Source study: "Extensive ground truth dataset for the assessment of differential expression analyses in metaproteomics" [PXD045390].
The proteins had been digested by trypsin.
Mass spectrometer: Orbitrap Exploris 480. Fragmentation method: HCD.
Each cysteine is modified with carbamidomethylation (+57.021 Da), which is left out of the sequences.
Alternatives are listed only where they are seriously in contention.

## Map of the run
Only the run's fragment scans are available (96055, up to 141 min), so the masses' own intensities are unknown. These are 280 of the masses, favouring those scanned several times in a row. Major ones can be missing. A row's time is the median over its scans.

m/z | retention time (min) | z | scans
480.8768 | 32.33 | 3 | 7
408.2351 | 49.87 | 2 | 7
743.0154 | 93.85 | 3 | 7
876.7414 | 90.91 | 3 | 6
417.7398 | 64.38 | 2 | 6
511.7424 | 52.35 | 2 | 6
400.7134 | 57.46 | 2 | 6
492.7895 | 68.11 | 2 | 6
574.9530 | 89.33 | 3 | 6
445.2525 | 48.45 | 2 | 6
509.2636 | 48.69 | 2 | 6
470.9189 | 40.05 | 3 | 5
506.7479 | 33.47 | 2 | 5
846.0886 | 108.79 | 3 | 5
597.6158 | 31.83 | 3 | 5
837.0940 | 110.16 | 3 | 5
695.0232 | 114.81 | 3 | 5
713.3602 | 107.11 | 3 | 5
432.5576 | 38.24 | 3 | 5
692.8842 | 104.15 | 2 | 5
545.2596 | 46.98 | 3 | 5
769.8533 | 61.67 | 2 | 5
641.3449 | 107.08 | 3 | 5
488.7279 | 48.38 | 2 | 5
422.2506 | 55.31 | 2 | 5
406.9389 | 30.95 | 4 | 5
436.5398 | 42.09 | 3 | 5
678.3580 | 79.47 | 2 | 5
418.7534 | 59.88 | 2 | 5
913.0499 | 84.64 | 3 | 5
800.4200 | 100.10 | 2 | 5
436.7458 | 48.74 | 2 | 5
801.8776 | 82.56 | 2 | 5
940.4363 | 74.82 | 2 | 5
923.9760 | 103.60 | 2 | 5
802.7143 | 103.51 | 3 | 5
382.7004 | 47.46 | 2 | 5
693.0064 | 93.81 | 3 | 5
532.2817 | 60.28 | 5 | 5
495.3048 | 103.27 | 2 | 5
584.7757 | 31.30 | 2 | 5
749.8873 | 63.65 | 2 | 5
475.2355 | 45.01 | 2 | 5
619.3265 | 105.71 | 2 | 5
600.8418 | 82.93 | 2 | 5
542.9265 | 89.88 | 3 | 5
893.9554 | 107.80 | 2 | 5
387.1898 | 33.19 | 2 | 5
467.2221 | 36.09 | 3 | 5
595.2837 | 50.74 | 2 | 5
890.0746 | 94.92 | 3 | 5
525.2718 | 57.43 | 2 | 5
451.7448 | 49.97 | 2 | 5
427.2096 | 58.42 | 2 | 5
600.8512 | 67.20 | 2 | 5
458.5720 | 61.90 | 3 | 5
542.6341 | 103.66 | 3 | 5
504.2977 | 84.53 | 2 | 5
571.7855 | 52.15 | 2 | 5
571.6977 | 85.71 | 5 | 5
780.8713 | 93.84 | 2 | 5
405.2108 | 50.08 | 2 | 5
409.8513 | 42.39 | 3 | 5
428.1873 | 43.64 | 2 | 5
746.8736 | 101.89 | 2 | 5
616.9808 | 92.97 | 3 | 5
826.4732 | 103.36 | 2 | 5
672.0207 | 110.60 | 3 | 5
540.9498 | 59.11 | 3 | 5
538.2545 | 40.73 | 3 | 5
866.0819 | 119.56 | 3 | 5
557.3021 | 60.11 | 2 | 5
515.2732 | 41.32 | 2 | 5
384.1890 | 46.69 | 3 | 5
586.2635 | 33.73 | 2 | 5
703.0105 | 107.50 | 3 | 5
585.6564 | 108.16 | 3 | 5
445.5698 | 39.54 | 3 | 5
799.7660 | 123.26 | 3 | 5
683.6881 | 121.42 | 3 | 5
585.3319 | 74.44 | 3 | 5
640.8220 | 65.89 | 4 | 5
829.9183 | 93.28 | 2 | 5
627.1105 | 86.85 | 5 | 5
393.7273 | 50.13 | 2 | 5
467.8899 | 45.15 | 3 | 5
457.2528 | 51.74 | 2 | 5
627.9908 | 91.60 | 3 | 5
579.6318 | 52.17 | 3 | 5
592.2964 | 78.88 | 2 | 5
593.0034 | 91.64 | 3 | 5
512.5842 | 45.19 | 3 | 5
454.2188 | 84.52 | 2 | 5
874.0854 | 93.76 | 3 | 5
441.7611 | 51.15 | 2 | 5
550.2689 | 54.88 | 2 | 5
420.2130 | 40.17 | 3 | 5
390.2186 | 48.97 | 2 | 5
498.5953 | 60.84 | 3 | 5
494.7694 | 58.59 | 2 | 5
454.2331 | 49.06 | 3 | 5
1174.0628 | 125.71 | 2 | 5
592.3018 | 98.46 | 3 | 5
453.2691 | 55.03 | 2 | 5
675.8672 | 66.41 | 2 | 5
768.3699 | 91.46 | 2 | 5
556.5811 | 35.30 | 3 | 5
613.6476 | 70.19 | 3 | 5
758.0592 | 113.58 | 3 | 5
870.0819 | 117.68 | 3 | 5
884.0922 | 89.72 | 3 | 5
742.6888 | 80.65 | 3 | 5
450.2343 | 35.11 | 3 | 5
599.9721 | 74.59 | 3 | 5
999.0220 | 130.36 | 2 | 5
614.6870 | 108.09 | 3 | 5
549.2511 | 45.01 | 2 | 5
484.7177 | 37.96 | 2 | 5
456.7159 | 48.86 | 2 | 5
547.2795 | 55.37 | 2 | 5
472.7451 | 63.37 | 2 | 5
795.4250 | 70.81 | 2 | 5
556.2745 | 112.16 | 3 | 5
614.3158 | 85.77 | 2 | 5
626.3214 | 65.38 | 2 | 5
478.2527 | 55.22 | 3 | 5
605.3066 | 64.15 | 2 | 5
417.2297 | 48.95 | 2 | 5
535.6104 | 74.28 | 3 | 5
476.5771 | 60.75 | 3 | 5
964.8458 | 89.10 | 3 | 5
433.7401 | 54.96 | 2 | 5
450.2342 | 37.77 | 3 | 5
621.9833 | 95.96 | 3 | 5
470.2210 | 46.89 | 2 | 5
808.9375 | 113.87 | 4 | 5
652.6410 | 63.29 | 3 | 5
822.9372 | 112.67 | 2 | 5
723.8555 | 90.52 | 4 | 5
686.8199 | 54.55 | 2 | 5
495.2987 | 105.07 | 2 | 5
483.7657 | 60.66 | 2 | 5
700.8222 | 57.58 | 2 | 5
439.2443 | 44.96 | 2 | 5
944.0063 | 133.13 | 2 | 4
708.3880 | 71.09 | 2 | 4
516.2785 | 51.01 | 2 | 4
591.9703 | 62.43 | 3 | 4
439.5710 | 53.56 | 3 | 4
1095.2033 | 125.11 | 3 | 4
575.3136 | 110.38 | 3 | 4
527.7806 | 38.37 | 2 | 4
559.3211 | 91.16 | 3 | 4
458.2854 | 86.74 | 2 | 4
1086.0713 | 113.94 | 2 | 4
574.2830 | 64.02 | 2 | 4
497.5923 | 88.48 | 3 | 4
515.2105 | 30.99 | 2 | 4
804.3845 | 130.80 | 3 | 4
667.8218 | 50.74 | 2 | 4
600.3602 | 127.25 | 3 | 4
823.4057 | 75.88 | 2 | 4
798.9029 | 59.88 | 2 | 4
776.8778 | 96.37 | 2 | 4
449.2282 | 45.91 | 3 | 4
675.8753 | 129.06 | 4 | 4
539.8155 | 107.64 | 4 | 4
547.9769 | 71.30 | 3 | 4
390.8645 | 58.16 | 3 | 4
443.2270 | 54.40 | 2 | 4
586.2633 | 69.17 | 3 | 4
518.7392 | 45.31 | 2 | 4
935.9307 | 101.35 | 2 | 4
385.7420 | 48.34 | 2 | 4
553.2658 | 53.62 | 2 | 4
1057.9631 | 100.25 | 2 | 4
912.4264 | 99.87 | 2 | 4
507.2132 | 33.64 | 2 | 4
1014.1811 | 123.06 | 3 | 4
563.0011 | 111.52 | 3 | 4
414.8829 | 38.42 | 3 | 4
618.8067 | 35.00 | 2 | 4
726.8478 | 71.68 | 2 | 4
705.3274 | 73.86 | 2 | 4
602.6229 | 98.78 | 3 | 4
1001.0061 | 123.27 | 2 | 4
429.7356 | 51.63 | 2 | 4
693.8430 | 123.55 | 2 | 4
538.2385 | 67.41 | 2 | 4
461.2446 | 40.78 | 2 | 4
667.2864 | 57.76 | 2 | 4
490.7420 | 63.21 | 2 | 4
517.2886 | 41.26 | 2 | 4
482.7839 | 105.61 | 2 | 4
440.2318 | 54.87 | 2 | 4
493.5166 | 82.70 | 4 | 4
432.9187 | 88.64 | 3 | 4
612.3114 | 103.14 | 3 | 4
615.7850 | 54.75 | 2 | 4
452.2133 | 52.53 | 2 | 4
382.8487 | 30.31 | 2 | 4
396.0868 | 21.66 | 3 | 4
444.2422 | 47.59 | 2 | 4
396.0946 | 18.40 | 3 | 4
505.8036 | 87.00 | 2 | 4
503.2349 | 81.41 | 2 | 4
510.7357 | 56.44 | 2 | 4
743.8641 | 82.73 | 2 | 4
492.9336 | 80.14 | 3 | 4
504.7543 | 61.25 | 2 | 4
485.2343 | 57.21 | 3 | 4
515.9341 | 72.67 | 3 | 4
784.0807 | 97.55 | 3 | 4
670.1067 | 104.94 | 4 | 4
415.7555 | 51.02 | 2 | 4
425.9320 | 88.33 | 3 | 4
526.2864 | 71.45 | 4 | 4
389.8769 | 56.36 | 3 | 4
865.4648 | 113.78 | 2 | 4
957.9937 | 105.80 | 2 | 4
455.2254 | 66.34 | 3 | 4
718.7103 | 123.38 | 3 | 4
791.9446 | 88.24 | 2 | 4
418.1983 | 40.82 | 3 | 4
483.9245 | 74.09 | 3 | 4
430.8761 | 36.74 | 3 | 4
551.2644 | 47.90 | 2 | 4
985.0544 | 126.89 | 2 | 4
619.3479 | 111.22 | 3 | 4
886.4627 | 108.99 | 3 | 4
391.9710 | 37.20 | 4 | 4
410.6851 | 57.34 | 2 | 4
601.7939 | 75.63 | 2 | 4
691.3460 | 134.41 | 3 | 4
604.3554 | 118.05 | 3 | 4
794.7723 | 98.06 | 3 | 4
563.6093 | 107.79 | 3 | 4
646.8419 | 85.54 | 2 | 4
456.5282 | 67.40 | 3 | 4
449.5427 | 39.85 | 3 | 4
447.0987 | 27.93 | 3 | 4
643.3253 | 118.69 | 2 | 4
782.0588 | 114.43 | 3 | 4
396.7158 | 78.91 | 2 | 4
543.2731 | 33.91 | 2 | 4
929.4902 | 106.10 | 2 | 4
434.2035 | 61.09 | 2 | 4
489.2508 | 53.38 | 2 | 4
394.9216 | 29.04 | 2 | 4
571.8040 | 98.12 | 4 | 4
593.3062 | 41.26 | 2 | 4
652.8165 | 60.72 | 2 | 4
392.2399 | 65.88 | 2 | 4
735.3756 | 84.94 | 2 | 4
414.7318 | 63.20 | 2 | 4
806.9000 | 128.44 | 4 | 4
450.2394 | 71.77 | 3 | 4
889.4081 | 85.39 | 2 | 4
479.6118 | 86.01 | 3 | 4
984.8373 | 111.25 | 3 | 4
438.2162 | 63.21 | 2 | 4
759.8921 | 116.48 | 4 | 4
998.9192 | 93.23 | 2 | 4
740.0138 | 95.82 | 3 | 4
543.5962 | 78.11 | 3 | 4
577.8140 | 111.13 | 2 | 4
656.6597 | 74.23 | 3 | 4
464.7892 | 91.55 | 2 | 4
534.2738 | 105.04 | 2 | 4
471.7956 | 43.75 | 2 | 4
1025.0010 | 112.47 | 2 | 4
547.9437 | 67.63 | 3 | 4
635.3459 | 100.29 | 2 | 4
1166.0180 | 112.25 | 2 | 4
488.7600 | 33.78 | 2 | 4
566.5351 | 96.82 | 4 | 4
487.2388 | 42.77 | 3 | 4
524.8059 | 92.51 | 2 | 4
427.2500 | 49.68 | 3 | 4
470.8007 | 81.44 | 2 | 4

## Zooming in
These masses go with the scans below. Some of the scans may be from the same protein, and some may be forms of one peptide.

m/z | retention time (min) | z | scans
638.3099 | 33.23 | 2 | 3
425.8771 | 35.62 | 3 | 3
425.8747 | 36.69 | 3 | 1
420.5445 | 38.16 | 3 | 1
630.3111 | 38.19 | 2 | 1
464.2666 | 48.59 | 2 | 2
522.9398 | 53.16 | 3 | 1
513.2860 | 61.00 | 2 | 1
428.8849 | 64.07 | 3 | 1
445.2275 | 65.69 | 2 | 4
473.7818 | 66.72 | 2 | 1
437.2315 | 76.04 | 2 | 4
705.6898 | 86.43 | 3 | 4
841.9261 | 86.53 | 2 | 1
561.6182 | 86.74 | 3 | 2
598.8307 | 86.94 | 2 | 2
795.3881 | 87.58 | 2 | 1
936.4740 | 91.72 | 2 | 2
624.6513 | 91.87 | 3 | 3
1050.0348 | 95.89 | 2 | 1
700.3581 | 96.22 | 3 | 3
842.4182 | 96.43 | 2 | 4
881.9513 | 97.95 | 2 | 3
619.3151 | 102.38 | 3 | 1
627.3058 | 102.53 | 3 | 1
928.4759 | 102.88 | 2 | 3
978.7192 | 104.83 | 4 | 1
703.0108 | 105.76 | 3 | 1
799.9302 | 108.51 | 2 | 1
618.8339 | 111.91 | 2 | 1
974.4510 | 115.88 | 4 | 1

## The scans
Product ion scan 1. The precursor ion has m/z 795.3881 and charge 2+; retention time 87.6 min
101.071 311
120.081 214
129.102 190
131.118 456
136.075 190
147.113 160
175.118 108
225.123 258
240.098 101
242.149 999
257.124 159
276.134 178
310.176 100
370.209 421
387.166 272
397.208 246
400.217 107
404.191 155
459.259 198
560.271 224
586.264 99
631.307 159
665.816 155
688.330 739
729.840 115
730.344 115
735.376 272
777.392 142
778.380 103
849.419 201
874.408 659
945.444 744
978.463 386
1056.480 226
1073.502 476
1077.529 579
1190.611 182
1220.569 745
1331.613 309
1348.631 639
Peak annotations:
147.113 → y1
310.176 → y2
397.208 → y3
560.271 → y4
631.307 → y5
688.330 → y6
874.408 → y7
945.444 → y8
1073.502 → y9
1220.569 → y10
1348.631 → y11
242.149 → b2
370.209 → b3
129.102 → y1-H2O
1056.480 → y9-NH3
1331.613 → y11-NH3
665.816 → y11-H2O++
729.840 → y12-H2O++
225.123 → b2-NH3
257.124 → internal QQ
276.134 → internal QF
404.191 → internal QQF
101.071 → Q immonium
120.081 → F immonium
136.075 → Y immonium
730.344 → y12-H2O++ isotope
Potential peptides:
1. IQQFQAWGAYSYK: very strong, 99%
Source protein: Conserved hypothetical exported protein (RL4523, Q1MAN1, Rhizobium johnstonii)
Apparently also in the isolation window: ALNTLVENPAFTGSR, charge 2, m/z 795.42; its peaks: y1 175.118, b4 400.217, y7 735.376, y8 849.419, y9 978.463, y10 1077.529, y11 1190.611

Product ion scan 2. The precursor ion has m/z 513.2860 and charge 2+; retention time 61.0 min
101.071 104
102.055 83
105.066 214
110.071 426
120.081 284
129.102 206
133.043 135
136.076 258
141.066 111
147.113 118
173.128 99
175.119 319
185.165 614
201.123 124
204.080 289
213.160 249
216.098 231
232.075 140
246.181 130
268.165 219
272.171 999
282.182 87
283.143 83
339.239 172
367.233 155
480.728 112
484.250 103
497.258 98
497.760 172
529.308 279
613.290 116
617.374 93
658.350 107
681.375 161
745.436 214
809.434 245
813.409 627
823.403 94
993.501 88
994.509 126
Peak annotations:
175.119 → y1
272.171 → y2
484.250 → y4
613.290 → y5
813.409 → y7
213.160 → b2
282.182 → b3-H2O
185.165 → a2
102.055 → E immonium
Potential peptides:
1. IVSIEPDPR: very strong, 99%
Source protein: Methyltransferase FkbM domain-containing protein (pRL110065, Q1M6X2, Rhizobium johnstonii)

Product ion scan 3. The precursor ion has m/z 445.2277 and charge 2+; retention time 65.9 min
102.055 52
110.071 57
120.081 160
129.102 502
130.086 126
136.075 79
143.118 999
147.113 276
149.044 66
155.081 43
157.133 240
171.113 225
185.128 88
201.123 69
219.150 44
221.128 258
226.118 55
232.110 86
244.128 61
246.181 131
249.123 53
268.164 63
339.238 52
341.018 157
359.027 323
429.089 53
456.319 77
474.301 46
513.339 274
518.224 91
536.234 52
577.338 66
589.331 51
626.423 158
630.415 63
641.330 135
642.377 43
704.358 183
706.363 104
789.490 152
Peak annotations:
147.113 → y1
641.330 → y5
249.123 → b2
129.102 → y1-H2O
130.086 → y1-NH3
577.338 → y5-CH4SO
221.128 → a2
120.081 → F immonium
Potential peptides:
1. TFVM[+15.9949]FTK: strong, 90%
Source protein: Conserved hypothetical exported protein (RL4523, Q1MAN1, Rhizobium johnstonii)
Apparently also in the isolation window: AVEDKYIGPLVK, charge 3, m/z 444.59; its peaks: b2 171.113, y2 246.181, y4 456.319, y5 513.339, y6 626.423, y7 789.490

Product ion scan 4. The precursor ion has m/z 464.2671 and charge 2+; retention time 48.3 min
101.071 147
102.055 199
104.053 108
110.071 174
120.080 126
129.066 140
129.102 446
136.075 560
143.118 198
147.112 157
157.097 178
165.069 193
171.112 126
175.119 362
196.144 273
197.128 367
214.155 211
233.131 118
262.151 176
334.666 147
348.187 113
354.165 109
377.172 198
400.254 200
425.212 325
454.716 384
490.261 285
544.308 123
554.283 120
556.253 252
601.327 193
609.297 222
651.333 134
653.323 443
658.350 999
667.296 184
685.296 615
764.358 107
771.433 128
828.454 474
Peak annotations:
147.112 → y1
348.187 → y4
544.308 → y6
601.327 → y7
658.350 → y8
771.433 → y9
828.454 → y10
157.097 → b2
129.102 → a2
Potential peptides:
1. VGIGGPVGSGK: very strong, 99%
Source protein: Urease accessory protein UreG (ureG, Q1MCW4, Rhizobium johnstonii)

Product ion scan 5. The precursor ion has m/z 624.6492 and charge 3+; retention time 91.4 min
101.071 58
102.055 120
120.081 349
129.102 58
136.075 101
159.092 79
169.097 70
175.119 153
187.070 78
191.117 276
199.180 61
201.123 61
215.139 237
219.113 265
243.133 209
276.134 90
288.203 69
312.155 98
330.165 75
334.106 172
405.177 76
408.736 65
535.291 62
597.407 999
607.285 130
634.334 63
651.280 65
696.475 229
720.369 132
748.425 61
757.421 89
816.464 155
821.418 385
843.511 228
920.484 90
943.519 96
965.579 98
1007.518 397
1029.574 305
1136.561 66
Peak annotations:
535.291 → y5
816.464 → y8
408.736 → y8++
129.102 → y1-H2O
101.071 → a2
102.055 → E immonium
159.092 → W immonium
Potential peptides:
1. AGWVENAAQEPALVAAM[+15.9949]K: weak, 60%
Source protein: Conserved hypothetical exported protein (RL4523, Q1MAN1, Rhizobium johnstonii), if the peptide is right
Apparently also in the isolation window: FAGEM[+15.9949]VPVIIR, charge 2, m/z 624.34; its peaks: y1 175.119, b2 219.113, b3 276.134, y2 288.203, b4 405.177, y5 597.407, b6 651.280, y6 696.475, y7 843.511, y9 1029.574

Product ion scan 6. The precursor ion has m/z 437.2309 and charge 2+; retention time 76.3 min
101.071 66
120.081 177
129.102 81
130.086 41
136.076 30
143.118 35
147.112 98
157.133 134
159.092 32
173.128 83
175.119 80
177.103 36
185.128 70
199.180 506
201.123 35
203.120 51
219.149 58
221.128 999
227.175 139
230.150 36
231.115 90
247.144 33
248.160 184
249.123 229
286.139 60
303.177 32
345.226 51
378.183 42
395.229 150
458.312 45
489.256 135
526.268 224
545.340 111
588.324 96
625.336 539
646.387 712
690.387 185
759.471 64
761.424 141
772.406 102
Compared with scan 3, the neutral mass is about 15.99 Da lighter. Shared peaks include scan 3's b2 and y1. Moved by the same mass: scan 3's y5 to 625.336.
Peak annotations:
147.112 → y1
248.160 → y2
395.229 → y3
526.268 → y4
625.336 → y5
772.406 → y6
249.123 → b2
129.102 → y1-H2O
130.086 → y1-NH3
230.150 → y2-H2O
231.115 → b2-H2O
221.128 → a2
219.149 → internal FV-CO
247.144 → internal FV
378.183 → internal FVM
120.081 → F immonium
Potential peptides:
1. TFVMFTK: very strong, 99%
Source protein: Conserved hypothetical exported protein (RL4523, Q1MAN1, Rhizobium johnstonii)
Apparently also in the isolation window: LITSLGIR, charge 2, m/z 436.78; its peaks: y1 175.119, b2 227.175, y3 345.226, y5 545.340, y6 646.387, y7 759.471

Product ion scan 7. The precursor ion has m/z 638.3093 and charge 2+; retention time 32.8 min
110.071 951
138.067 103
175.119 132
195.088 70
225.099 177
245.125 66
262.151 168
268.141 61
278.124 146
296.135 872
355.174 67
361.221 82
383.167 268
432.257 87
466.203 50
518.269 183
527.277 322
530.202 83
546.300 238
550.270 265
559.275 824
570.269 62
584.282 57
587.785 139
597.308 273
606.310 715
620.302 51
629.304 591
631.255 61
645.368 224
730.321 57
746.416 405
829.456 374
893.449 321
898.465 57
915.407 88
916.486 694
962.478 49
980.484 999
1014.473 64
Peak annotations:
175.119 → y1
262.151 → y2
361.221 → y3
432.257 → y4
546.300 → y5
645.368 → y6
746.416 → y7
893.449 → y8
980.484 → y9
559.275 → y10++
587.785 → y11++
296.135 → b3
383.167 → b4
530.202 → b5
631.255 → b6
730.321 → b7
915.407 → b9
1014.473 → b10
245.125 → y2-NH3
829.456 → y8-CH4SO
916.486 → y9-CH4SO
962.478 → y9-H2O
527.277 → y10-CH4SO++
550.270 → y10-H2O++
278.124 → b3-H2O
466.203 → b5-CH4SO
268.141 → a3
355.174 → a4
606.310 → precursor-CH4SO++
629.304 → precursor-H2O++
195.088 → internal GH
225.099 → internal HS
110.071 → H immonium
Potential peptides:
1. TGHSM[+15.9949]TVNAVSR: very strong, 99%
Source protein: Conserved hypothetical exported protein (RL4523, Q1MAN1, Rhizobium johnstonii)

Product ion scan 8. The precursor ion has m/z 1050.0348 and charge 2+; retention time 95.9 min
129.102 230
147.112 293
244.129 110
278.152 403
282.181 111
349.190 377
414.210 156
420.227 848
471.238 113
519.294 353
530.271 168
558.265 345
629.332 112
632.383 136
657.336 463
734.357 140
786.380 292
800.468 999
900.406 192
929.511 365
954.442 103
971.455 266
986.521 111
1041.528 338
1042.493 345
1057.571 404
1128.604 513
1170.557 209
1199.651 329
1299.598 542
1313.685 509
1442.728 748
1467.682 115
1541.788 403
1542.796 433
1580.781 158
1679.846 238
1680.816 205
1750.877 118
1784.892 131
Peak annotations:
147.112 → y1
278.152 → y2
349.190 → y3
420.227 → y4
519.294 → y5
632.383 → y6
800.468 → y8
929.511 → y9
1057.571 → y10
1128.604 → y11
1199.651 → y12
1313.685 → y13
1442.728 → y14
1541.788 → y15
1784.892 → y17
244.129 → b2
558.265 → b5
657.336 → b6
786.380 → b7
900.406 → b8
971.455 → b9
1042.493 → b10
1170.557 → b11
1299.598 → b12
1467.682 → b14
734.357 → b14++
1580.781 → b15
1679.846 → b16
1750.877 → b17
129.102 → y1-H2O
954.442 → b9-NH3
530.271 → a5
1041.528 → precursor-NH3++
282.181 → internal PAL
414.210 → internal AGWV
1542.796 → y15 isotope
Potential peptides:
1. DKAGWVENAAQEPALVAAMK: very strong, 99%
Source protein: Conserved hypothetical exported protein (RL4523, Q1MAN1, Rhizobium johnstonii)

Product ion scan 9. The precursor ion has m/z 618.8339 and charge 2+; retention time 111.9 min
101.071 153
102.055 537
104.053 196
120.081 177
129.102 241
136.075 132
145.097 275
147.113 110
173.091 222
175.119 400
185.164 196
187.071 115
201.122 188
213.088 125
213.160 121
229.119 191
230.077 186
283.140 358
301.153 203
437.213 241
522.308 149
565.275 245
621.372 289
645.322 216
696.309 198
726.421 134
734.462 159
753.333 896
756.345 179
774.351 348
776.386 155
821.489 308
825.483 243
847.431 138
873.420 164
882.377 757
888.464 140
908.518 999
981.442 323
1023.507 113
Peak annotations:
175.119 → y1
522.308 → y4
621.372 → y5
734.462 → y6
821.489 → y7
908.518 → y8
230.077 → b3
120.081 → F immonium
Potential peptides:
1. GDGVSSIVSFLR: very strong, 99%
Source protein: Urease accessory protein UreG (ureG, Q1MCW4, Rhizobium johnstonii)
Apparently also in the isolation window: TAETELEVVEGMQFDR, charge 3, m/z 618.62; its peaks: b2 173.091, y3 437.213, y4 565.275, y5 696.309, y6 753.333, b7 774.351, b8 873.420, y7 882.377, y8 981.442

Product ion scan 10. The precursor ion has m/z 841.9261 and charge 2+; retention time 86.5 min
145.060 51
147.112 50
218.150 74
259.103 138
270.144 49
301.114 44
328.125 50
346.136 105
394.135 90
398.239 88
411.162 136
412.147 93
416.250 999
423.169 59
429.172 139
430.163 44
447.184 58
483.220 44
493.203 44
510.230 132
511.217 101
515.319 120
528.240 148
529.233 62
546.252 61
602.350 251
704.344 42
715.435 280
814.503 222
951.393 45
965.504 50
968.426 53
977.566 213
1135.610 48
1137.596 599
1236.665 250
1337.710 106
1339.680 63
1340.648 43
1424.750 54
Peak annotations:
147.112 → y1
218.150 → y2
416.250 → y4
515.319 → y5
602.350 → y6
715.435 → y7
814.503 → y8
977.566 → y9
1137.596 → y10
1236.665 → y11
1337.710 → y12
1424.750 → y13
145.060 → b2
259.103 → b3
346.136 → b4
447.184 → b5
546.252 → b6
398.239 → y4-H2O
328.125 → b4-H2O
429.172 → b5-H2O
528.240 → b6-H2O
951.393 → b9-NH3
270.144 → internal PTA
423.169 → internal VCY
Potential peptides:
1. SGNSTVCYVLSVPTAK: very strong, 99%
Source protein: Conserved hypothetical exported protein (RL4523, Q1MAN1, Rhizobium johnstonii)

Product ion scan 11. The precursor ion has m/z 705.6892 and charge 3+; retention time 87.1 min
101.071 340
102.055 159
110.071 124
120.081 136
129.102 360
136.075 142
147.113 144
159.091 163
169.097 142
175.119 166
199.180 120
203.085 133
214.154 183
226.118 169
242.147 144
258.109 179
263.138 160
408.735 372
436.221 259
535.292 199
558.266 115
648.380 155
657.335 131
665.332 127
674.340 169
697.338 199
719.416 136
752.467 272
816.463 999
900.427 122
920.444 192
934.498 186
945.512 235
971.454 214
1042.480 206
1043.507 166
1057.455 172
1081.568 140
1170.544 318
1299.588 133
Relative to scan 8, the neutral mass is about 15.99 Da heavier. Recurring here: that scan's b5, b6, b8, b9, b10, b11, b12 and y1. Moved by the same mass: scan 8's y4 to 436.221, y5 to 535.292, y6 to 648.380, y8 to 816.463, y9 to 945.512.
Peak annotations:
147.113 → y1
436.221 → y4
535.292 → y5
648.380 → y6
719.416 → y7
816.463 → y8
408.735 → y8++
945.512 → y9
558.266 → b5
657.335 → b6
900.427 → b8
971.454 → b9
1042.480 → b10
1170.544 → b11
1299.588 → b12
129.102 → y1-H2O
752.467 → y8-CH4SO
226.118 → b2-H2O
169.097 → internal PA
258.109 → internal QE
101.071 → Q immonium
102.055 → E immonium
159.091 → W immonium
Potential peptides:
1. DKAGWVENAAQEPALVAAM[+15.9949]K: very strong, 99%
Source protein: Conserved hypothetical exported protein (RL4523, Q1MAN1, Rhizobium johnstonii)

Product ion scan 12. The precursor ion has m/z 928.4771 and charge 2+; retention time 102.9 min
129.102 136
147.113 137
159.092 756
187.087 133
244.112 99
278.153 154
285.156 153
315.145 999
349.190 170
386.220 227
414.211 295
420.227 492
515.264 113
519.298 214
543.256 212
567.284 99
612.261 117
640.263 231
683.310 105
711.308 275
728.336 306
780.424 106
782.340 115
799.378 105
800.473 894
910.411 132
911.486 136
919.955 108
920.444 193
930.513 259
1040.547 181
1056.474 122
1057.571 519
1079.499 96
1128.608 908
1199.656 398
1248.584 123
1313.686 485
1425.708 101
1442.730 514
Against scan 8, the neutral mass is about 243.12 Da lighter. The peaks in common include scan 8's y4, y5, y8, y10, y11, y12, y13 and y14. Moved by the same mass: that scan's b5 to 315.145 (b3 here), b6 to 414.211 (b4 here), b7 to 543.256 (b5 here), b9 to 728.336 (b7 here), b10 to 799.378 (b8 here).
Peak annotations:
147.113 → y1
278.153 → y2
349.190 → y3
420.227 → y4
519.298 → y5
800.473 → y8
1057.571 → y10
1128.608 → y11
1199.656 → y12
1313.686 → y13
1442.730 → y14
315.145 → b3
414.211 → b4
543.256 → b5
728.336 → b7
799.378 → b8
1056.474 → b10
129.102 → y1-H2O
1040.547 → y10-NH3
1425.708 → y14-NH3
711.308 → b7-NH3
782.340 → b8-NH3
910.411 → b9-NH3
386.220 → a4
515.264 → a5
919.955 → precursor-NH3++
159.092 → W immonium
Potential peptides:
1. AGWVENAAQEPALVAAMK: very strong, 99%
Source protein: Conserved hypothetical exported protein (RL4523, Q1MAN1, Rhizobium johnstonii)

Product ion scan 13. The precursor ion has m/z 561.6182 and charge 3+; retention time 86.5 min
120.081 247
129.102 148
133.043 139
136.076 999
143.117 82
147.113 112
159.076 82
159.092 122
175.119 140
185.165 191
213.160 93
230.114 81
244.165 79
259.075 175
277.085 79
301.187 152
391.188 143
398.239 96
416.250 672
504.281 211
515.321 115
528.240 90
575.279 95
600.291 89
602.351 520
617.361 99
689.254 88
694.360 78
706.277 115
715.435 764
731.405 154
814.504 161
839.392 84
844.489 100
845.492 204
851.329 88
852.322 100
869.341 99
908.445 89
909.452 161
The same neutral mass as scan 10, at another charge and at about the same time. Shared peaks include scan 10's y1, y4, y5, y6, y7 and y8.
Peak annotations:
147.113 → y1
416.250 → y4
515.321 → y5
602.351 → y6
715.435 → y7
814.504 → y8
706.277 → b7
869.341 → b8
129.102 → y1-H2O
301.187 → y3-H2O
398.239 → y4-H2O
528.240 → b6-H2O
689.254 → b7-NH3
851.329 → b8-H2O
852.322 → b8-NH3
185.165 → internal VL-CO
213.160 → internal VL
133.043 → C(cam) immonium
136.076 → Y immonium
Potential peptides:
1. SGNSTVCYVLSVPTAK: strong, 90%
Source protein: Conserved hypothetical exported protein (RL4523, Q1MAN1, Rhizobium johnstonii)
Apparently also in the isolation window: EM[+15.9949]LNILSER, charge 2, m/z 560.79; its peaks: y1 175.119, b2 277.085, y4 504.281, y5 617.361, y6 731.405, y7 844.489

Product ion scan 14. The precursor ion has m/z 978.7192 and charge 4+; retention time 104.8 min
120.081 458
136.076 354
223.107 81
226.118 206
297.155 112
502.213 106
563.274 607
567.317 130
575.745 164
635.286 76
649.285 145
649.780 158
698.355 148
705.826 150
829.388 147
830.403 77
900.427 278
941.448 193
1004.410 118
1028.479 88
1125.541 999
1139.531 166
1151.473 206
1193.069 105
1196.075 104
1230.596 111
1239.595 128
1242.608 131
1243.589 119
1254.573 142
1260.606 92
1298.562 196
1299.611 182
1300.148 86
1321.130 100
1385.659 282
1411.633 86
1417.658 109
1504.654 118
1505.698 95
Peak annotations:
567.317 → y5
698.355 → y6
829.388 → y7
900.427 → y8
1028.479 → y9
1125.541 → y10
563.274 → y10++
1254.573 → y11
1417.658 → y12
1504.654 → y13
1193.069 → y21++
1242.608 → y22++
226.118 → b2
297.155 → b3
1004.410 → b10-NH3
502.213 → b10-H2O++
1151.473 → b11-NH3
575.745 → b11-H2O++
1298.562 → b12-NH3
649.285 → b12-H2O++
649.780 → b12-NH3++
1411.633 → b13-NH3
705.826 → b13-H2O++
941.448 → b17-NH3++
1139.531 → b21-NH3++
1196.075 → b22-NH3++
1239.595 → b23-NH3++
1321.130 → b24-NH3++
1385.659 → b25-NH3++
120.081 → F immonium
136.076 → Y immonium
Potential peptides:
1. QPASVDHGDNFFIVSQRPGQNISYEPQAMMGYTVK: strong, 90%
Source protein: Conserved hypothetical exported protein (RL4523, Q1MAN1, Rhizobium johnstonii)

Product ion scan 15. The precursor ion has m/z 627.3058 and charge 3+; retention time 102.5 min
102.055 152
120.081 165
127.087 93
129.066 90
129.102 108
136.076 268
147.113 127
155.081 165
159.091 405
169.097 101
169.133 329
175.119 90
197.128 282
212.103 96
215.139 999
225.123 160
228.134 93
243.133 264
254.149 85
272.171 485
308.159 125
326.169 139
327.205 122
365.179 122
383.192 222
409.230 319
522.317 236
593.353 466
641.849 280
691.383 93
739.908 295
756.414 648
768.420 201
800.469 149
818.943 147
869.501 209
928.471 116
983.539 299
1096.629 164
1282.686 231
Peak annotations:
147.113 → y1
800.469 → y8
129.066 → b2
129.102 → y1-H2O
102.055 → E immonium
159.091 → W immonium
Potential peptides:
1. AGWVENAAQEPALVAAMK with an aluminium ion in place of three protons (+23.958 Da); the site is not settled: very weak, 30%
Source protein: Conserved hypothetical exported protein (RL4523, Q1MAN1, Rhizobium johnstonii), if the peptide is right

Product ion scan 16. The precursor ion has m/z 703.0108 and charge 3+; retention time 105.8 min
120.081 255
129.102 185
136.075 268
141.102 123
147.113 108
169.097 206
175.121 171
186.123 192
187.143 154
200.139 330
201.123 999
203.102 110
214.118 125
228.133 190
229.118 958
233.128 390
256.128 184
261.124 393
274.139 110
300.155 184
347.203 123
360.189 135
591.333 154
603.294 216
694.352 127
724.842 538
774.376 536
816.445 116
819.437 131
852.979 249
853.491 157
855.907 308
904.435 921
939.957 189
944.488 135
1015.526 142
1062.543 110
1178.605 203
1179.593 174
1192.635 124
Peak annotations:
175.121 → y1
347.203 → y3
603.294 → y10++
724.842 → y13++
774.376 → y14++
855.907 → y15++
904.435 → y16++
939.957 → y17++
229.118 → b2
300.155 → b3
201.123 → a2
141.102 → internal AP-CO
169.097 → internal AP
228.133 → internal VGA
233.128 → internal PY-CO
261.124 → internal PY
360.189 → internal PYV
136.075 → Y immonium
Potential peptides:
1. DLAPYVGADLEVMDRDATR: very strong, 99%
Source protein: Urease accessory protein UreG (ureG, Q1MCW4, Rhizobium johnstonii)

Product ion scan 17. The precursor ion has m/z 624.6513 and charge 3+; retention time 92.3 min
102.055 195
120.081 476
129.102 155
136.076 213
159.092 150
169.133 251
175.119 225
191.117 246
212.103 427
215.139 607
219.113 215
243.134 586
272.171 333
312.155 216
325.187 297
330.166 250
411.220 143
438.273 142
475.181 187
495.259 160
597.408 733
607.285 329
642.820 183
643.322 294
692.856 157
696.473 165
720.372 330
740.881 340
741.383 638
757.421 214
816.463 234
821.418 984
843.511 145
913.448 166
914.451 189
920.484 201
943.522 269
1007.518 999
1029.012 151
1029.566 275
Peak annotations:
816.463 → y8
129.102 → y1-H2O
102.055 → E immonium
159.092 → W immonium
Potential peptides:
1. AGWVENAAQEPALVAAM[+15.9949]K: weak, 60%
Source protein: Conserved hypothetical exported protein (RL4523, Q1MAN1, Rhizobium johnstonii), if the peptide is right
Apparently also in the isolation window: LESVTLDM[+15.9949]LGR, charge 2, m/z 625.32; its peaks: y1 175.119, b2 243.134, b3 330.166, y5 607.285, y6 720.372, y7 821.418, y8 920.484, y9 1007.518

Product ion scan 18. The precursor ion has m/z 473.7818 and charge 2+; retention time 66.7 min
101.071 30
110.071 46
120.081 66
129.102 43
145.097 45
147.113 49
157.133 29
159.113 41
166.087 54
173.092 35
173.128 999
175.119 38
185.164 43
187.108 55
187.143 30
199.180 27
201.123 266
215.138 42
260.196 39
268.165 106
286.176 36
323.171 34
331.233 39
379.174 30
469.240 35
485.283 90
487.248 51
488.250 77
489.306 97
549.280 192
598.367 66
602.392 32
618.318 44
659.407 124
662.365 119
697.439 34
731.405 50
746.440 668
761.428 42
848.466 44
Peak annotations:
147.113 → y1
260.196 → y2
331.233 → y3
489.306 → y5
602.392 → y6
659.407 → y7
746.440 → y8
201.123 → b2
129.102 → y1-H2O
173.128 → a2
Potential peptides:
1. SLSGISAALK: very strong, 99%
Source protein: Conserved hypothetical exported protein (RL4523, Q1MAN1, Rhizobium johnstonii)

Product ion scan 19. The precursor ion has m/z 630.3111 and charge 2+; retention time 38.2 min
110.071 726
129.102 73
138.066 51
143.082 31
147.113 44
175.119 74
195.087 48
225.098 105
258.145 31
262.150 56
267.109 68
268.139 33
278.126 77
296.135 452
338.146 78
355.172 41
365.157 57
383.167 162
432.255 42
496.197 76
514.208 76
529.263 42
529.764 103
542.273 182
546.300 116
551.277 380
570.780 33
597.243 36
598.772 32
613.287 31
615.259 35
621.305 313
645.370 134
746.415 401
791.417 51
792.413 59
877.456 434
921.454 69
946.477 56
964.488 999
Compared with scan 7, the neutral mass is about 16.00 Da lighter. Shared peaks include that scan's b3, b4, y1, y2, y4, y5, y6 and y7. Moved by the same mass, divided by the ion's charge: that scan's b5 to 514.208, b6 to 615.259, y8 to 877.456, y9 to 964.488, y10++ to 551.277.
Peak annotations:
175.119 → y1
262.150 → y2
432.255 → y4
546.300 → y5
645.370 → y6
746.415 → y7
877.456 → y8
964.488 → y9
551.277 → y10++
296.135 → b3
383.167 → b4
514.208 → b5
615.259 → b6
946.477 → y9-H2O
542.273 → y10-H2O++
570.780 → y11-H2O++
278.126 → b3-H2O
365.157 → b4-H2O
496.197 → b5-H2O
597.243 → b6-H2O
268.139 → a3
355.172 → a4
621.305 → precursor-H2O++
195.087 → internal GH
225.098 → internal HS
258.145 → internal AVS
110.071 → H immonium
Potential peptides:
1. TGHSMTVNAVSR: very strong, 99%
Source protein: Conserved hypothetical exported protein (RL4523, Q1MAN1, Rhizobium johnstonii)

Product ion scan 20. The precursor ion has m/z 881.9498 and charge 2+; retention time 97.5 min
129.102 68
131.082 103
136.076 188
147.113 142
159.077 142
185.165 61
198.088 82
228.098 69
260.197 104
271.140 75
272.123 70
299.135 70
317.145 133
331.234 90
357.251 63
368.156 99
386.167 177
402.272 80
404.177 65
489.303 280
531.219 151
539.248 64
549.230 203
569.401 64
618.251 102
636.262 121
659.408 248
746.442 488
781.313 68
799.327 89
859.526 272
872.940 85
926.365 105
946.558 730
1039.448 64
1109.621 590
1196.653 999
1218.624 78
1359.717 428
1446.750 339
Against scan 18, this peptide measures about 816.34 Da heavier. The peaks in common include that scan's y1, y2, y3, y5, y7 and y8.
Peak annotations:
147.113 → y1
260.197 → y2
331.234 → y3
402.272 → y4
489.303 → y5
659.408 → y7
746.442 → y8
859.526 → y9
946.558 → y10
1109.621 → y11
1196.653 → y12
1359.717 → y13
1446.750 → y14
159.077 → b2
317.145 → b4
404.177 → b5
129.102 → y1-H2O
198.088 → b3-H2O
299.135 → b4-H2O
386.167 → b5-H2O
549.230 → b6-H2O
636.262 → b7-H2O
799.327 → b8-H2O
131.082 → a2
872.940 → precursor-H2O++
136.076 → Y immonium
Potential peptides:
1. GTGTSYSYSLSGISAALK: very strong, 99%
Source protein: Conserved hypothetical exported protein (RL4523, Q1MAN1, Rhizobium johnstonii)

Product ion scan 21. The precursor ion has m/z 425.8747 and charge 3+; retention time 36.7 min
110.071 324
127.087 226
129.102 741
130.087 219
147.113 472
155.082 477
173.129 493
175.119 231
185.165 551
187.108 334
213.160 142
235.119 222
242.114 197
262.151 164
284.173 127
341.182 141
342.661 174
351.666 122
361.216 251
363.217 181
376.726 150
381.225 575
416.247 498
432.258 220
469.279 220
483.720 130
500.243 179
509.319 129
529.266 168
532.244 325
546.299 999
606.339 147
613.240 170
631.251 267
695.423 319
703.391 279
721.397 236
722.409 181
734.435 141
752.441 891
The same neutral mass as scan 7, at another charge, but 4 min later. Shared peaks include that scan's b6, y1, y2, y3, y4 and y5.
Peak annotations:
175.119 → y1
262.151 → y2
361.216 → y3
432.258 → y4
546.299 → y5
631.251 → b6
613.240 → b6-H2O
110.071 → H immonium
Potential peptides:
1. TGHSM[+15.9949]TVNAVSR: very strong, 99%
Source protein: Conserved hypothetical exported protein (RL4523, Q1MAN1, Rhizobium johnstonii)

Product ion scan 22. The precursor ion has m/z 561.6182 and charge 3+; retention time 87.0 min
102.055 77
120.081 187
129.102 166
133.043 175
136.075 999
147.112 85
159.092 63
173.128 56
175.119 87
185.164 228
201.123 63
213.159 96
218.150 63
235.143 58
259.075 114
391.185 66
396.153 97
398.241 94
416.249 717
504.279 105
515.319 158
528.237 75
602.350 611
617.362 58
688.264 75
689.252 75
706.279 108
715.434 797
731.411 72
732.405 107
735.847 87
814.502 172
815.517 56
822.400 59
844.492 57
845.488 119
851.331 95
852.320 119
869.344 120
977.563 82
The same precursor as scan 13 and at about the same time. The peaks in common include that scan's b7, b8, y1, y4, y5, y6, y7 and y8.
Peak annotations:
147.112 → y1
218.150 → y2
416.249 → y4
515.319 → y5
602.350 → y6
715.434 → y7
814.502 → y8
977.563 → y9
706.279 → b7
869.344 → b8
129.102 → y1-H2O
201.123 → y2-NH3
398.241 → y4-H2O
528.237 → b6-H2O
688.264 → b7-H2O
689.252 → b7-NH3
851.331 → b8-H2O
852.320 → b8-NH3
185.164 → internal VL-CO
213.159 → internal VL
133.043 → C(cam) immonium
136.075 → Y immonium
Potential peptides:
1. SGNSTVCYVLSVPTAK: very strong, 99%
Source protein: Conserved hypothetical exported protein (RL4523, Q1MAN1, Rhizobium johnstonii)

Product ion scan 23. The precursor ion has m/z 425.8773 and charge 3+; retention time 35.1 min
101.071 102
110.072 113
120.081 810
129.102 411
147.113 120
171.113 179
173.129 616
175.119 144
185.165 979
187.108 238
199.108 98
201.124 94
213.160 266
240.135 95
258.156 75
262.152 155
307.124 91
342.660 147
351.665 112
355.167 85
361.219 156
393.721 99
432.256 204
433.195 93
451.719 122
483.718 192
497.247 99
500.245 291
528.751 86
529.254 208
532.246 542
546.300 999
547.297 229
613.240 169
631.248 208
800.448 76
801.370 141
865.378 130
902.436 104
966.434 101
The same neutral mass as scan 7, in a different charge state, but 2 min later. Recurring here: that scan's b6, y1, y2, y3, y4 and y5.
Peak annotations:
175.119 → y1
262.152 → y2
361.219 → y3
432.256 → y4
546.300 → y5
631.248 → b6
613.240 → b6-H2O
307.124 → b6-H2O++
110.072 → H immonium
Potential peptides:
1. TGHSM[+15.9949]TVNAVSR: very strong, 99%
Source protein: Conserved hypothetical exported protein (RL4523, Q1MAN1, Rhizobium johnstonii)

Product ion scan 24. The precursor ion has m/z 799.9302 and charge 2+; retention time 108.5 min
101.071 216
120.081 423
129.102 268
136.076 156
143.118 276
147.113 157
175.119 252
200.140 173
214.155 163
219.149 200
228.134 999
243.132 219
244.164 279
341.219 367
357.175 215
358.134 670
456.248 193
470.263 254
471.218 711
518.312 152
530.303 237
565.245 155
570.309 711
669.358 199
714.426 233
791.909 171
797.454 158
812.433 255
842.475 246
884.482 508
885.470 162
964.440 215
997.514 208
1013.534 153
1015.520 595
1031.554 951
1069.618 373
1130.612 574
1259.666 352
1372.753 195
Peak annotations:
175.119 → y1
530.303 → y5
714.426 → y7
842.475 → y8
1069.618 → y10
101.071 → Q immonium
Potential peptides:
1. EDATINLQAIAGLNR: strong, 90%
Source protein: Urease accessory protein UreG (ureG, Q1MCW4, Rhizobium johnstonii)

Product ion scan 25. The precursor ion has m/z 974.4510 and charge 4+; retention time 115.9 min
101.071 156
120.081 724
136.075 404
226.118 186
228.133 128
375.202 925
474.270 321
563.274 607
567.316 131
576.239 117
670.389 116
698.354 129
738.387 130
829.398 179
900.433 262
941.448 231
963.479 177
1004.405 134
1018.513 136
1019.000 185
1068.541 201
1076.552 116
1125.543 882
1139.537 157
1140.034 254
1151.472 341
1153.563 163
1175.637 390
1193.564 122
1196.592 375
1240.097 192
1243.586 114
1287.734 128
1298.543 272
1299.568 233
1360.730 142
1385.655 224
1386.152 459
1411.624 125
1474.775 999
Against scan 14, the neutral mass is about 17.07 Da lighter. Shared peaks include scan 14's y5, y6, y7, y8, y10 and y10++.
Peak annotations:
567.316 → y5
698.354 → y6
829.398 → y7
900.433 → y8
1125.543 → y10
563.274 → y10++
1004.405 → b10
1151.472 → b11
576.239 → b11++
1298.543 → b12
1411.624 → b13
941.448 → b17++
1139.537 → b21++
1385.655 → b25++
226.118 → internal PQ
228.133 → internal NI
101.071 → Q immonium
120.081 → F immonium
136.075 → Y immonium
1140.034 → b21++ isotope
1386.152 → b25++ isotope
Potential peptides:
1. [-17.0265]-QPASVDHGDNFFIVSQRPGQNISYEPQAMMGYTVK: strong, 90%
Source protein: Conserved hypothetical exported protein (RL4523, Q1MAN1, Rhizobium johnstonii)
Apparently also in the isolation window: FVQVPTSLLSQVDSSVGGK, charge 2, m/z 974.52; its peaks: b3 375.202, b4 474.270, y10 963.479, y11 1076.552, y15 1474.775

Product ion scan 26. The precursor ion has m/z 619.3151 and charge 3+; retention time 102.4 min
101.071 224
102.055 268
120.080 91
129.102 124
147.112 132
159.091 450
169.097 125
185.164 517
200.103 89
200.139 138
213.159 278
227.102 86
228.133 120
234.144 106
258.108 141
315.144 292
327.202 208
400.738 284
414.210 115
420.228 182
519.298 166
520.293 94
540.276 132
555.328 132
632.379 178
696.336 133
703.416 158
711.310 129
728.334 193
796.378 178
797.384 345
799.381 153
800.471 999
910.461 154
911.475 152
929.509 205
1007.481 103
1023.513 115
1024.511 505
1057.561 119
The same neutral mass as scan 12, in a different charge state. The peaks in common include scan 12's b4, b7, b8, y1, y4, y5, y8 and y10.
Peak annotations:
147.112 → y1
420.228 → y4
519.298 → y5
632.379 → y6
703.416 → y7
800.471 → y8
400.738 → y8++
929.509 → y9
1057.561 → y10
315.144 → b3
414.210 → b4
728.334 → b7
799.381 → b8
129.102 → y1-H2O
711.310 → b7-NH3
101.071 → a2
169.097 → internal PA
185.164 → internal LV-CO
200.103 → internal AQ
213.159 → internal LV
227.102 → internal EP
258.108 → internal QE
102.055 → E immonium
159.091 → W immonium
Potential peptides:
1. AGWVENAAQEPALVAAMK: very strong, 99%
Source protein: Conserved hypothetical exported protein (RL4523, Q1MAN1, Rhizobium johnstonii)

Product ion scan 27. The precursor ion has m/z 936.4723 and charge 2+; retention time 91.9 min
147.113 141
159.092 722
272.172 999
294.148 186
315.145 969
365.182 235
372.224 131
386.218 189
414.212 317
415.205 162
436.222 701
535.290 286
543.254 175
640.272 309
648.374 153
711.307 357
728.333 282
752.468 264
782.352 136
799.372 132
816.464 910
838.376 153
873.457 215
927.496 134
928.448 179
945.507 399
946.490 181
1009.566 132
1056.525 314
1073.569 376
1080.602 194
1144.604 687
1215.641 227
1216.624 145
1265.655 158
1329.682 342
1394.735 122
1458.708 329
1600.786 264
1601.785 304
Relative to scan 12, the neutral mass is about 15.99 Da heavier. Recurring here: scan 12's b3, b4, b5, b7, b8 and y1. Shifted by that mass: scan 12's y2 to 294.148, y3 to 365.182, y4 to 436.222, y5 to 535.290, y8 to 816.464.
Peak annotations:
147.113 → y1
294.148 → y2
365.182 → y3
436.222 → y4
535.290 → y5
648.374 → y6
816.464 → y8
945.507 → y9
1073.569 → y10
1144.604 → y11
1215.641 → y12
1329.682 → y13
315.145 → b3
414.212 → b4
543.254 → b5
728.333 → b7
799.372 → b8
372.224 → y4-CH4SO
752.468 → y8-CH4SO
927.496 → y9-H2O
1009.566 → y10-CH4SO
1080.602 → y11-CH4SO
1394.735 → y14-CH4SO
640.272 → b6-NH3
711.307 → b7-NH3
782.352 → b8-NH3
386.218 → a4
159.092 → W immonium
Potential peptides:
1. AGWVENAAQEPALVAAM[+15.9949]K: very strong, 99%
Source protein: Conserved hypothetical exported protein (RL4523, Q1MAN1, Rhizobium johnstonii)

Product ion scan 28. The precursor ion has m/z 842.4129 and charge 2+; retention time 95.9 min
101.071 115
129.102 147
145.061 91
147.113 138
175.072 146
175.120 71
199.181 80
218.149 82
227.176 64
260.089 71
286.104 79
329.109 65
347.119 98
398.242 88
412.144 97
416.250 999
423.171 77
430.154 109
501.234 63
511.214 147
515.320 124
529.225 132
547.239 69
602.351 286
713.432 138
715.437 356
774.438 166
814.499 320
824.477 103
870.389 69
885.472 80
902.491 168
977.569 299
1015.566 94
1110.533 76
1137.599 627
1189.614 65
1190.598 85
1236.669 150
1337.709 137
Compared with scan 10, this peptide measures about 0.97 Da heavier. The peaks in common include that scan's y5, y6, y7, y8, y9, y10, y11 and y12.
Peak annotations:
147.113 → y1
218.149 → y2
416.250 → y4
515.320 → y5
602.351 → y6
715.437 → y7
814.499 → y8
977.569 → y9
1137.599 → y10
1236.669 → y11
1337.709 → y12
145.061 → b2
260.089 → b3
347.119 → b4
547.239 → b6
129.102 → y1-H2O
398.242 → y4-H2O
329.109 → b4-H2O
430.154 → b5-H2O
529.225 → b6-H2O
423.171 → internal VCY
Potential peptides:
1. SGN[+0.9840]STVCYVLSVPTAK: very strong, 98%
Source protein: Conserved hypothetical exported protein (RL4523, Q1MAN1, Rhizobium johnstonii)

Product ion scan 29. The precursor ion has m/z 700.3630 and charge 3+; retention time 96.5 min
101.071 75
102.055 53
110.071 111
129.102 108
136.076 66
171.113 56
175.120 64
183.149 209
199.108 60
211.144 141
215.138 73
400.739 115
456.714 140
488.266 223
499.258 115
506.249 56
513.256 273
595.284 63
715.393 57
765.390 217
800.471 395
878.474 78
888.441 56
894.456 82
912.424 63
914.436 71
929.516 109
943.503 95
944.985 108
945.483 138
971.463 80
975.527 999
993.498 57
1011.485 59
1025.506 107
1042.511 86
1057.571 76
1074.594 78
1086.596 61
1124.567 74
Same neutral mass as scan 8, in a different charge state. The peaks in common include scan 8's b9, b10, y8, y9 and y10.
Peak annotations:
800.471 → y8
400.739 → y8++
929.516 → y9
1057.571 → y10
971.463 → b9
1042.511 → b10
129.102 → y1-H2O
101.071 → Q immonium
102.055 → E immonium
Potential peptides:
1. DKAGWVENAAQEPALVAAMK: weak, 60%
Source protein: Conserved hypothetical exported protein (RL4523, Q1MAN1, Rhizobium johnstonii), if the peptide is right

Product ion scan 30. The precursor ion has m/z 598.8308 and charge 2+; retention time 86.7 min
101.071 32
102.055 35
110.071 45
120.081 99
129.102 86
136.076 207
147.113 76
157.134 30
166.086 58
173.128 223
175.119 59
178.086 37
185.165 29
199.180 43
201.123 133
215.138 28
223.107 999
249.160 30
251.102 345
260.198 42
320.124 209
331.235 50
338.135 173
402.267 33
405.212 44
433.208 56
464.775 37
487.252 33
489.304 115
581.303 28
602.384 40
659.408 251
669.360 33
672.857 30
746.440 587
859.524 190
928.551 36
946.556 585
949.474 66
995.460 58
Relative to scan 18, this peptide measures about 250.10 Da heavier. Shared peaks include that scan's y1, y2, y3, y5, y6, y7 and y8.
Peak annotations:
147.113 → y1
260.198 → y2
331.235 → y3
402.267 → y4
489.304 → y5
602.384 → y6
659.408 → y7
746.440 → y8
859.524 → y9
946.556 → y10
251.102 → b2
338.135 → b3
129.102 → y1-H2O
928.551 → y10-H2O
464.775 → y10-H2O++
320.124 → b3-H2O
433.208 → b4-H2O
223.107 → a2
173.128 → internal SL-CO
201.123 → internal SL
136.076 → Y immonium
Potential peptides:
1. SYSLSGISAALK: very strong, 99%
Source protein: Conserved hypothetical exported protein (RL4523, Q1MAN1, Rhizobium johnstonii)

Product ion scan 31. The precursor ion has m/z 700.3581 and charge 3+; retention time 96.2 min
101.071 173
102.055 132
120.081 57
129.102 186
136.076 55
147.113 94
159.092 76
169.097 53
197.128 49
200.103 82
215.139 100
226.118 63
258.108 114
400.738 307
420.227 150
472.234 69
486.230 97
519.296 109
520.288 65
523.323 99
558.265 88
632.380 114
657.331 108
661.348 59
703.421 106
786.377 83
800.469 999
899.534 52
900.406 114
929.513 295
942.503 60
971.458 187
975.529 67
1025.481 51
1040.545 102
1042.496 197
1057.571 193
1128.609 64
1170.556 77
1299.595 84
The same neutral mass as scan 8, in a different charge state and at about the same time. The peaks in common include that scan's y1, y4, y5, y6, y8, y9, y10 and y11.
Peak annotations:
147.113 → y1
420.227 → y4
519.296 → y5
632.380 → y6
703.421 → y7
800.469 → y8
400.738 → y8++
929.513 → y9
1057.571 → y10
1128.609 → y11
558.265 → b5
657.331 → b6
786.377 → b7
971.458 → b9
486.230 → b9++
1042.496 → b10
1170.556 → b11
1299.595 → b12
129.102 → y1-H2O
1040.545 → y10-NH3
520.288 → y10-H2O++
226.118 → b2-H2O
169.097 → internal PA
200.103 → internal AQ
258.108 → internal QE
523.323 → internal PALVAA
101.071 → Q immonium
102.055 → E immonium
159.092 → W immonium
Potential peptides:
1. DKAGWVENAAQEPALVAAMK: very strong, 99%
Source protein: Conserved hypothetical exported protein (RL4523, Q1MAN1, Rhizobium johnstonii)

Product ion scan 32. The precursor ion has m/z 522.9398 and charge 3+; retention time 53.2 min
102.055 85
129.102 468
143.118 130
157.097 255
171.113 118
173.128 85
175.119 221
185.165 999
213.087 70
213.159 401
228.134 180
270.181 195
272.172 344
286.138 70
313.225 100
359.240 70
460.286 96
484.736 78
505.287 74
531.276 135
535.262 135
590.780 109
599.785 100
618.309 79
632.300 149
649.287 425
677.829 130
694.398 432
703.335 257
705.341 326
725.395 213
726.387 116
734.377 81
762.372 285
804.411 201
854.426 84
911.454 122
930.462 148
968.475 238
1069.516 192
Peak annotations:
175.119 → y1
359.240 → y3
460.286 → y4
694.398 → y6
854.426 → y7
911.454 → y8
968.475 → y9
484.736 → y9++
1069.516 → y10
535.262 → y10++
599.785 → y11++
677.829 → y13++
213.159 → b2
270.181 → b3
590.780 → y11-H2O++
185.165 → a2
129.102 → internal VG-CO
157.097 → internal VG
286.138 → internal GVE
102.055 → E immonium
Potential peptides:
1. IVGVETGGCPHTAIR: very strong, 99%
Source protein: Urease accessory protein UreG (ureG, Q1MCW4, Rhizobium johnstonii) (or a close relative)
Apparently also in the isolation window: LGGLADEAAAR, charge 2, m/z 522.28; its peaks: b2 171.113, b3 228.134, y6 632.300, y7 703.335, y10 930.462

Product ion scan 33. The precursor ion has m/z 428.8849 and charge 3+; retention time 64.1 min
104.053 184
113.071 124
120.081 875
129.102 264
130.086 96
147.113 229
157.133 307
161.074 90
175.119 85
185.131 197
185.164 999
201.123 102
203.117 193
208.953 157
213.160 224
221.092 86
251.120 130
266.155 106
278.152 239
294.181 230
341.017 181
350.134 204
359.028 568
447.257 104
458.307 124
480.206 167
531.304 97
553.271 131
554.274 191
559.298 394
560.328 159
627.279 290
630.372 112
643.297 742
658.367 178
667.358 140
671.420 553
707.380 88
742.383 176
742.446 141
Peak annotations:
147.113 → y1
278.152 → y2
480.206 → y4
627.279 → y5
559.298 → b5
658.367 → b6
129.102 → y1-H2O
130.086 → y1-NH3
531.304 → a5
630.372 → a6
350.134 → internal FSD
104.053 → M immonium
120.081 → F immonium
Potential peptides:
1. ASRPFVFSDMK: very strong, 99%
Source protein: Urease accessory protein UreG (ureG, Q1MCW4, Rhizobium johnstonii)

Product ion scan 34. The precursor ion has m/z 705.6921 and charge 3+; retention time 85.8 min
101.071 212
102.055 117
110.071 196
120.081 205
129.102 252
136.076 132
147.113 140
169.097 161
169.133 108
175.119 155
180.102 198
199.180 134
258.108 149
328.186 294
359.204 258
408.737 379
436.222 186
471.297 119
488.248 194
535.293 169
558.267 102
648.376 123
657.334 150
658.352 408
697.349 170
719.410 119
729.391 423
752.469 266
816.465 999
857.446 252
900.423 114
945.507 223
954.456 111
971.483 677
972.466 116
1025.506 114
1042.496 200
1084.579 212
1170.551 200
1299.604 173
The same precursor as scan 11. Recurring here: that scan's y1, y4, y5, y6, y7, y8, y8++ and y9.
Peak annotations:
147.113 → y1
436.222 → y4
535.293 → y5
648.376 → y6
719.410 → y7
816.465 → y8
408.737 → y8++
945.507 → y9
558.267 → b5
657.334 → b6
900.423 → b8
1042.496 → b10
1170.551 → b11
1299.604 → b12
129.102 → y1-H2O
752.469 → y8-CH4SO
101.071 → Q immonium
102.055 → E immonium
Potential peptides:
1. DKAGWVENAAQEPALVAAM[+15.9949]K: very strong, 99%
Source protein: Conserved hypothetical exported protein (RL4523, Q1MAN1, Rhizobium johnstonii)

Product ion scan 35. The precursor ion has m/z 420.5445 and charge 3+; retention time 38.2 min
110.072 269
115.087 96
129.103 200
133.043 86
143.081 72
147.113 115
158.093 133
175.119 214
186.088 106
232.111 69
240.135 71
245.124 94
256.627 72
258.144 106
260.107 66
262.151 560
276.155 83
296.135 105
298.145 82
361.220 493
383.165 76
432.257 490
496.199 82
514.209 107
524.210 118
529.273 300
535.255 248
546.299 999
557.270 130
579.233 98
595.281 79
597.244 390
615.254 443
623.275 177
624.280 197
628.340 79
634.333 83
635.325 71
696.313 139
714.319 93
Same neutral mass as scan 19, at another charge and at about the same time. The peaks in common include scan 19's b3, b4, b5, b6, y1, y2, y4 and y5.
Peak annotations:
175.119 → y1
262.151 → y2
361.220 → y3
432.257 → y4
546.299 → y5
296.135 → b3
383.165 → b4
514.209 → b5
615.254 → b6
714.319 → b7
158.093 → y1-NH3
245.124 → y2-NH3
529.273 → y5-NH3
628.340 → y6-NH3
496.199 → b5-H2O
597.244 → b6-H2O
696.313 → b7-H2O
186.088 → internal NA
240.135 → internal AVS-H2O
258.144 → internal AVS
110.072 → H immonium
Potential peptides:
1. TGHSMTVNAVSR: very strong, 99%
Source protein: Conserved hypothetical exported protein (RL4523, Q1MAN1, Rhizobium johnstonii)

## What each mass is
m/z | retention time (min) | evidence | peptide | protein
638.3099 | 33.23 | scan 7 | TGHSM[+15.9949]TVNAVSR | Conserved hypothetical exported protein (Q1MAN1)
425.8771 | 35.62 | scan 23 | TGHSM[+15.9949]TVNAVSR | Conserved hypothetical exported protein (Q1MAN1)
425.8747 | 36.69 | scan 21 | TGHSM[+15.9949]TVNAVSR | Conserved hypothetical exported protein (Q1MAN1)
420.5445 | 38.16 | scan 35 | TGHSMTVNAVSR | Conserved hypothetical exported protein (Q1MAN1)
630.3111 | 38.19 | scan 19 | TGHSMTVNAVSR | Conserved hypothetical exported protein (Q1MAN1)
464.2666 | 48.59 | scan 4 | VGIGGPVGSGK | ureG
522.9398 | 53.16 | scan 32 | IVGVETGGCPHTAIR | ureG (or a close relative)
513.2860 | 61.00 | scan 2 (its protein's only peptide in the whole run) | IVSIEPDPR | Methyltransferase FkbM domain-containing protein (Q1M6X2) (rests on one peptide)
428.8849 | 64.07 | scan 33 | ASRPFVFSDMK | ureG
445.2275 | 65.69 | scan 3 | TFVM[+15.9949]FTK | Conserved hypothetical exported protein (Q1MAN1)
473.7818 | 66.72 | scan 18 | SLSGISAALK | Conserved hypothetical exported protein (Q1MAN1)
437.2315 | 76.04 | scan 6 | TFVMFTK | Conserved hypothetical exported protein (Q1MAN1)
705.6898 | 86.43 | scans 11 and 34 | DKAGWVENAAQEPALVAAM[+15.9949]K | Conserved hypothetical exported protein (Q1MAN1)
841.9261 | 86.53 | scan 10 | SGNSTVCYVLSVPTAK | Conserved hypothetical exported protein (Q1MAN1)
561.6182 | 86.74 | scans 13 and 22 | SGNSTVCYVLSVPTAK | Conserved hypothetical exported protein (Q1MAN1)
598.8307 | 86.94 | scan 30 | SYSLSGISAALK | Conserved hypothetical exported protein (Q1MAN1)
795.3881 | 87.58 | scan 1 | IQQFQAWGAYSYK | Conserved hypothetical exported protein (Q1MAN1)
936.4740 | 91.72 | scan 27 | AGWVENAAQEPALVAAM[+15.9949]K | Conserved hypothetical exported protein (Q1MAN1)
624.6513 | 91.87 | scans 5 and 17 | AGWVENAAQEPALVAAM[+15.9949]K (uncertain) | Conserved hypothetical exported protein (Q1MAN1), if the peptide is right
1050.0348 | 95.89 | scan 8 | DKAGWVENAAQEPALVAAMK | Conserved hypothetical exported protein (Q1MAN1)
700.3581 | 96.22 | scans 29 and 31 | DKAGWVENAAQEPALVAAMK | Conserved hypothetical exported protein (Q1MAN1)
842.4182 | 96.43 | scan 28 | SGN[+0.9840]STVCYVLSVPTAK | Conserved hypothetical exported protein (Q1MAN1)
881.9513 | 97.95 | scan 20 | GTGTSYSYSLSGISAALK | Conserved hypothetical exported protein (Q1MAN1)
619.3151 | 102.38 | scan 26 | AGWVENAAQEPALVAAMK | Conserved hypothetical exported protein (Q1MAN1)
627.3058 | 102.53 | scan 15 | AGWVENAAQEPALVAAMK with an aluminium ion in place of three protons (+23.958 Da); the site is not settled (only a guess) | Conserved hypothetical exported protein (Q1MAN1), if the peptide is right
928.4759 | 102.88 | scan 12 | AGWVENAAQEPALVAAMK | Conserved hypothetical exported protein (Q1MAN1)
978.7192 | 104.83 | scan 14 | QPASVDHGDNFFIVSQRPGQNISYEPQAMMGYTVK | Conserved hypothetical exported protein (Q1MAN1)
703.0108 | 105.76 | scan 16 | DLAPYVGADLEVMDRDATR | ureG
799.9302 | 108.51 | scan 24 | EDATINLQAIAGLNR | ureG
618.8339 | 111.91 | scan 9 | GDGVSSIVSFLR | ureG
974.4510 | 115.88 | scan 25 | [-17.0265]-QPASVDHGDNFFIVSQRPGQNISYEPQAMMGYTVK | Conserved hypothetical exported protein (Q1MAN1)

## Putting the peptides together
- Scans 1, 3, 6, 7, 8, 10, 11, 12, 13, 14, 18, 19, 20, 21, 22, 23, 25, 26, 27, 28, 30, 31, 34 and 35: 10 peptides of Conserved hypothetical exported protein (RL4523, Q1MAN1, Rhizobium johnstonii). These scans cover residues 30-93, 106-144 and 146-163 of its 169 residues. Scans 5, 15, 17 and 29 may belong here too.
- Scans 4, 9, 16, 24, 32 and 33: 6 peptides of Urease accessory protein UreG (ureG, Q1MCW4, Rhizobium johnstonii). These scans cover residues 10-20, 64-93, 154-172, 175-185 and 187-198 of its 203 residues. 1 of the peptides could also come from a close relative.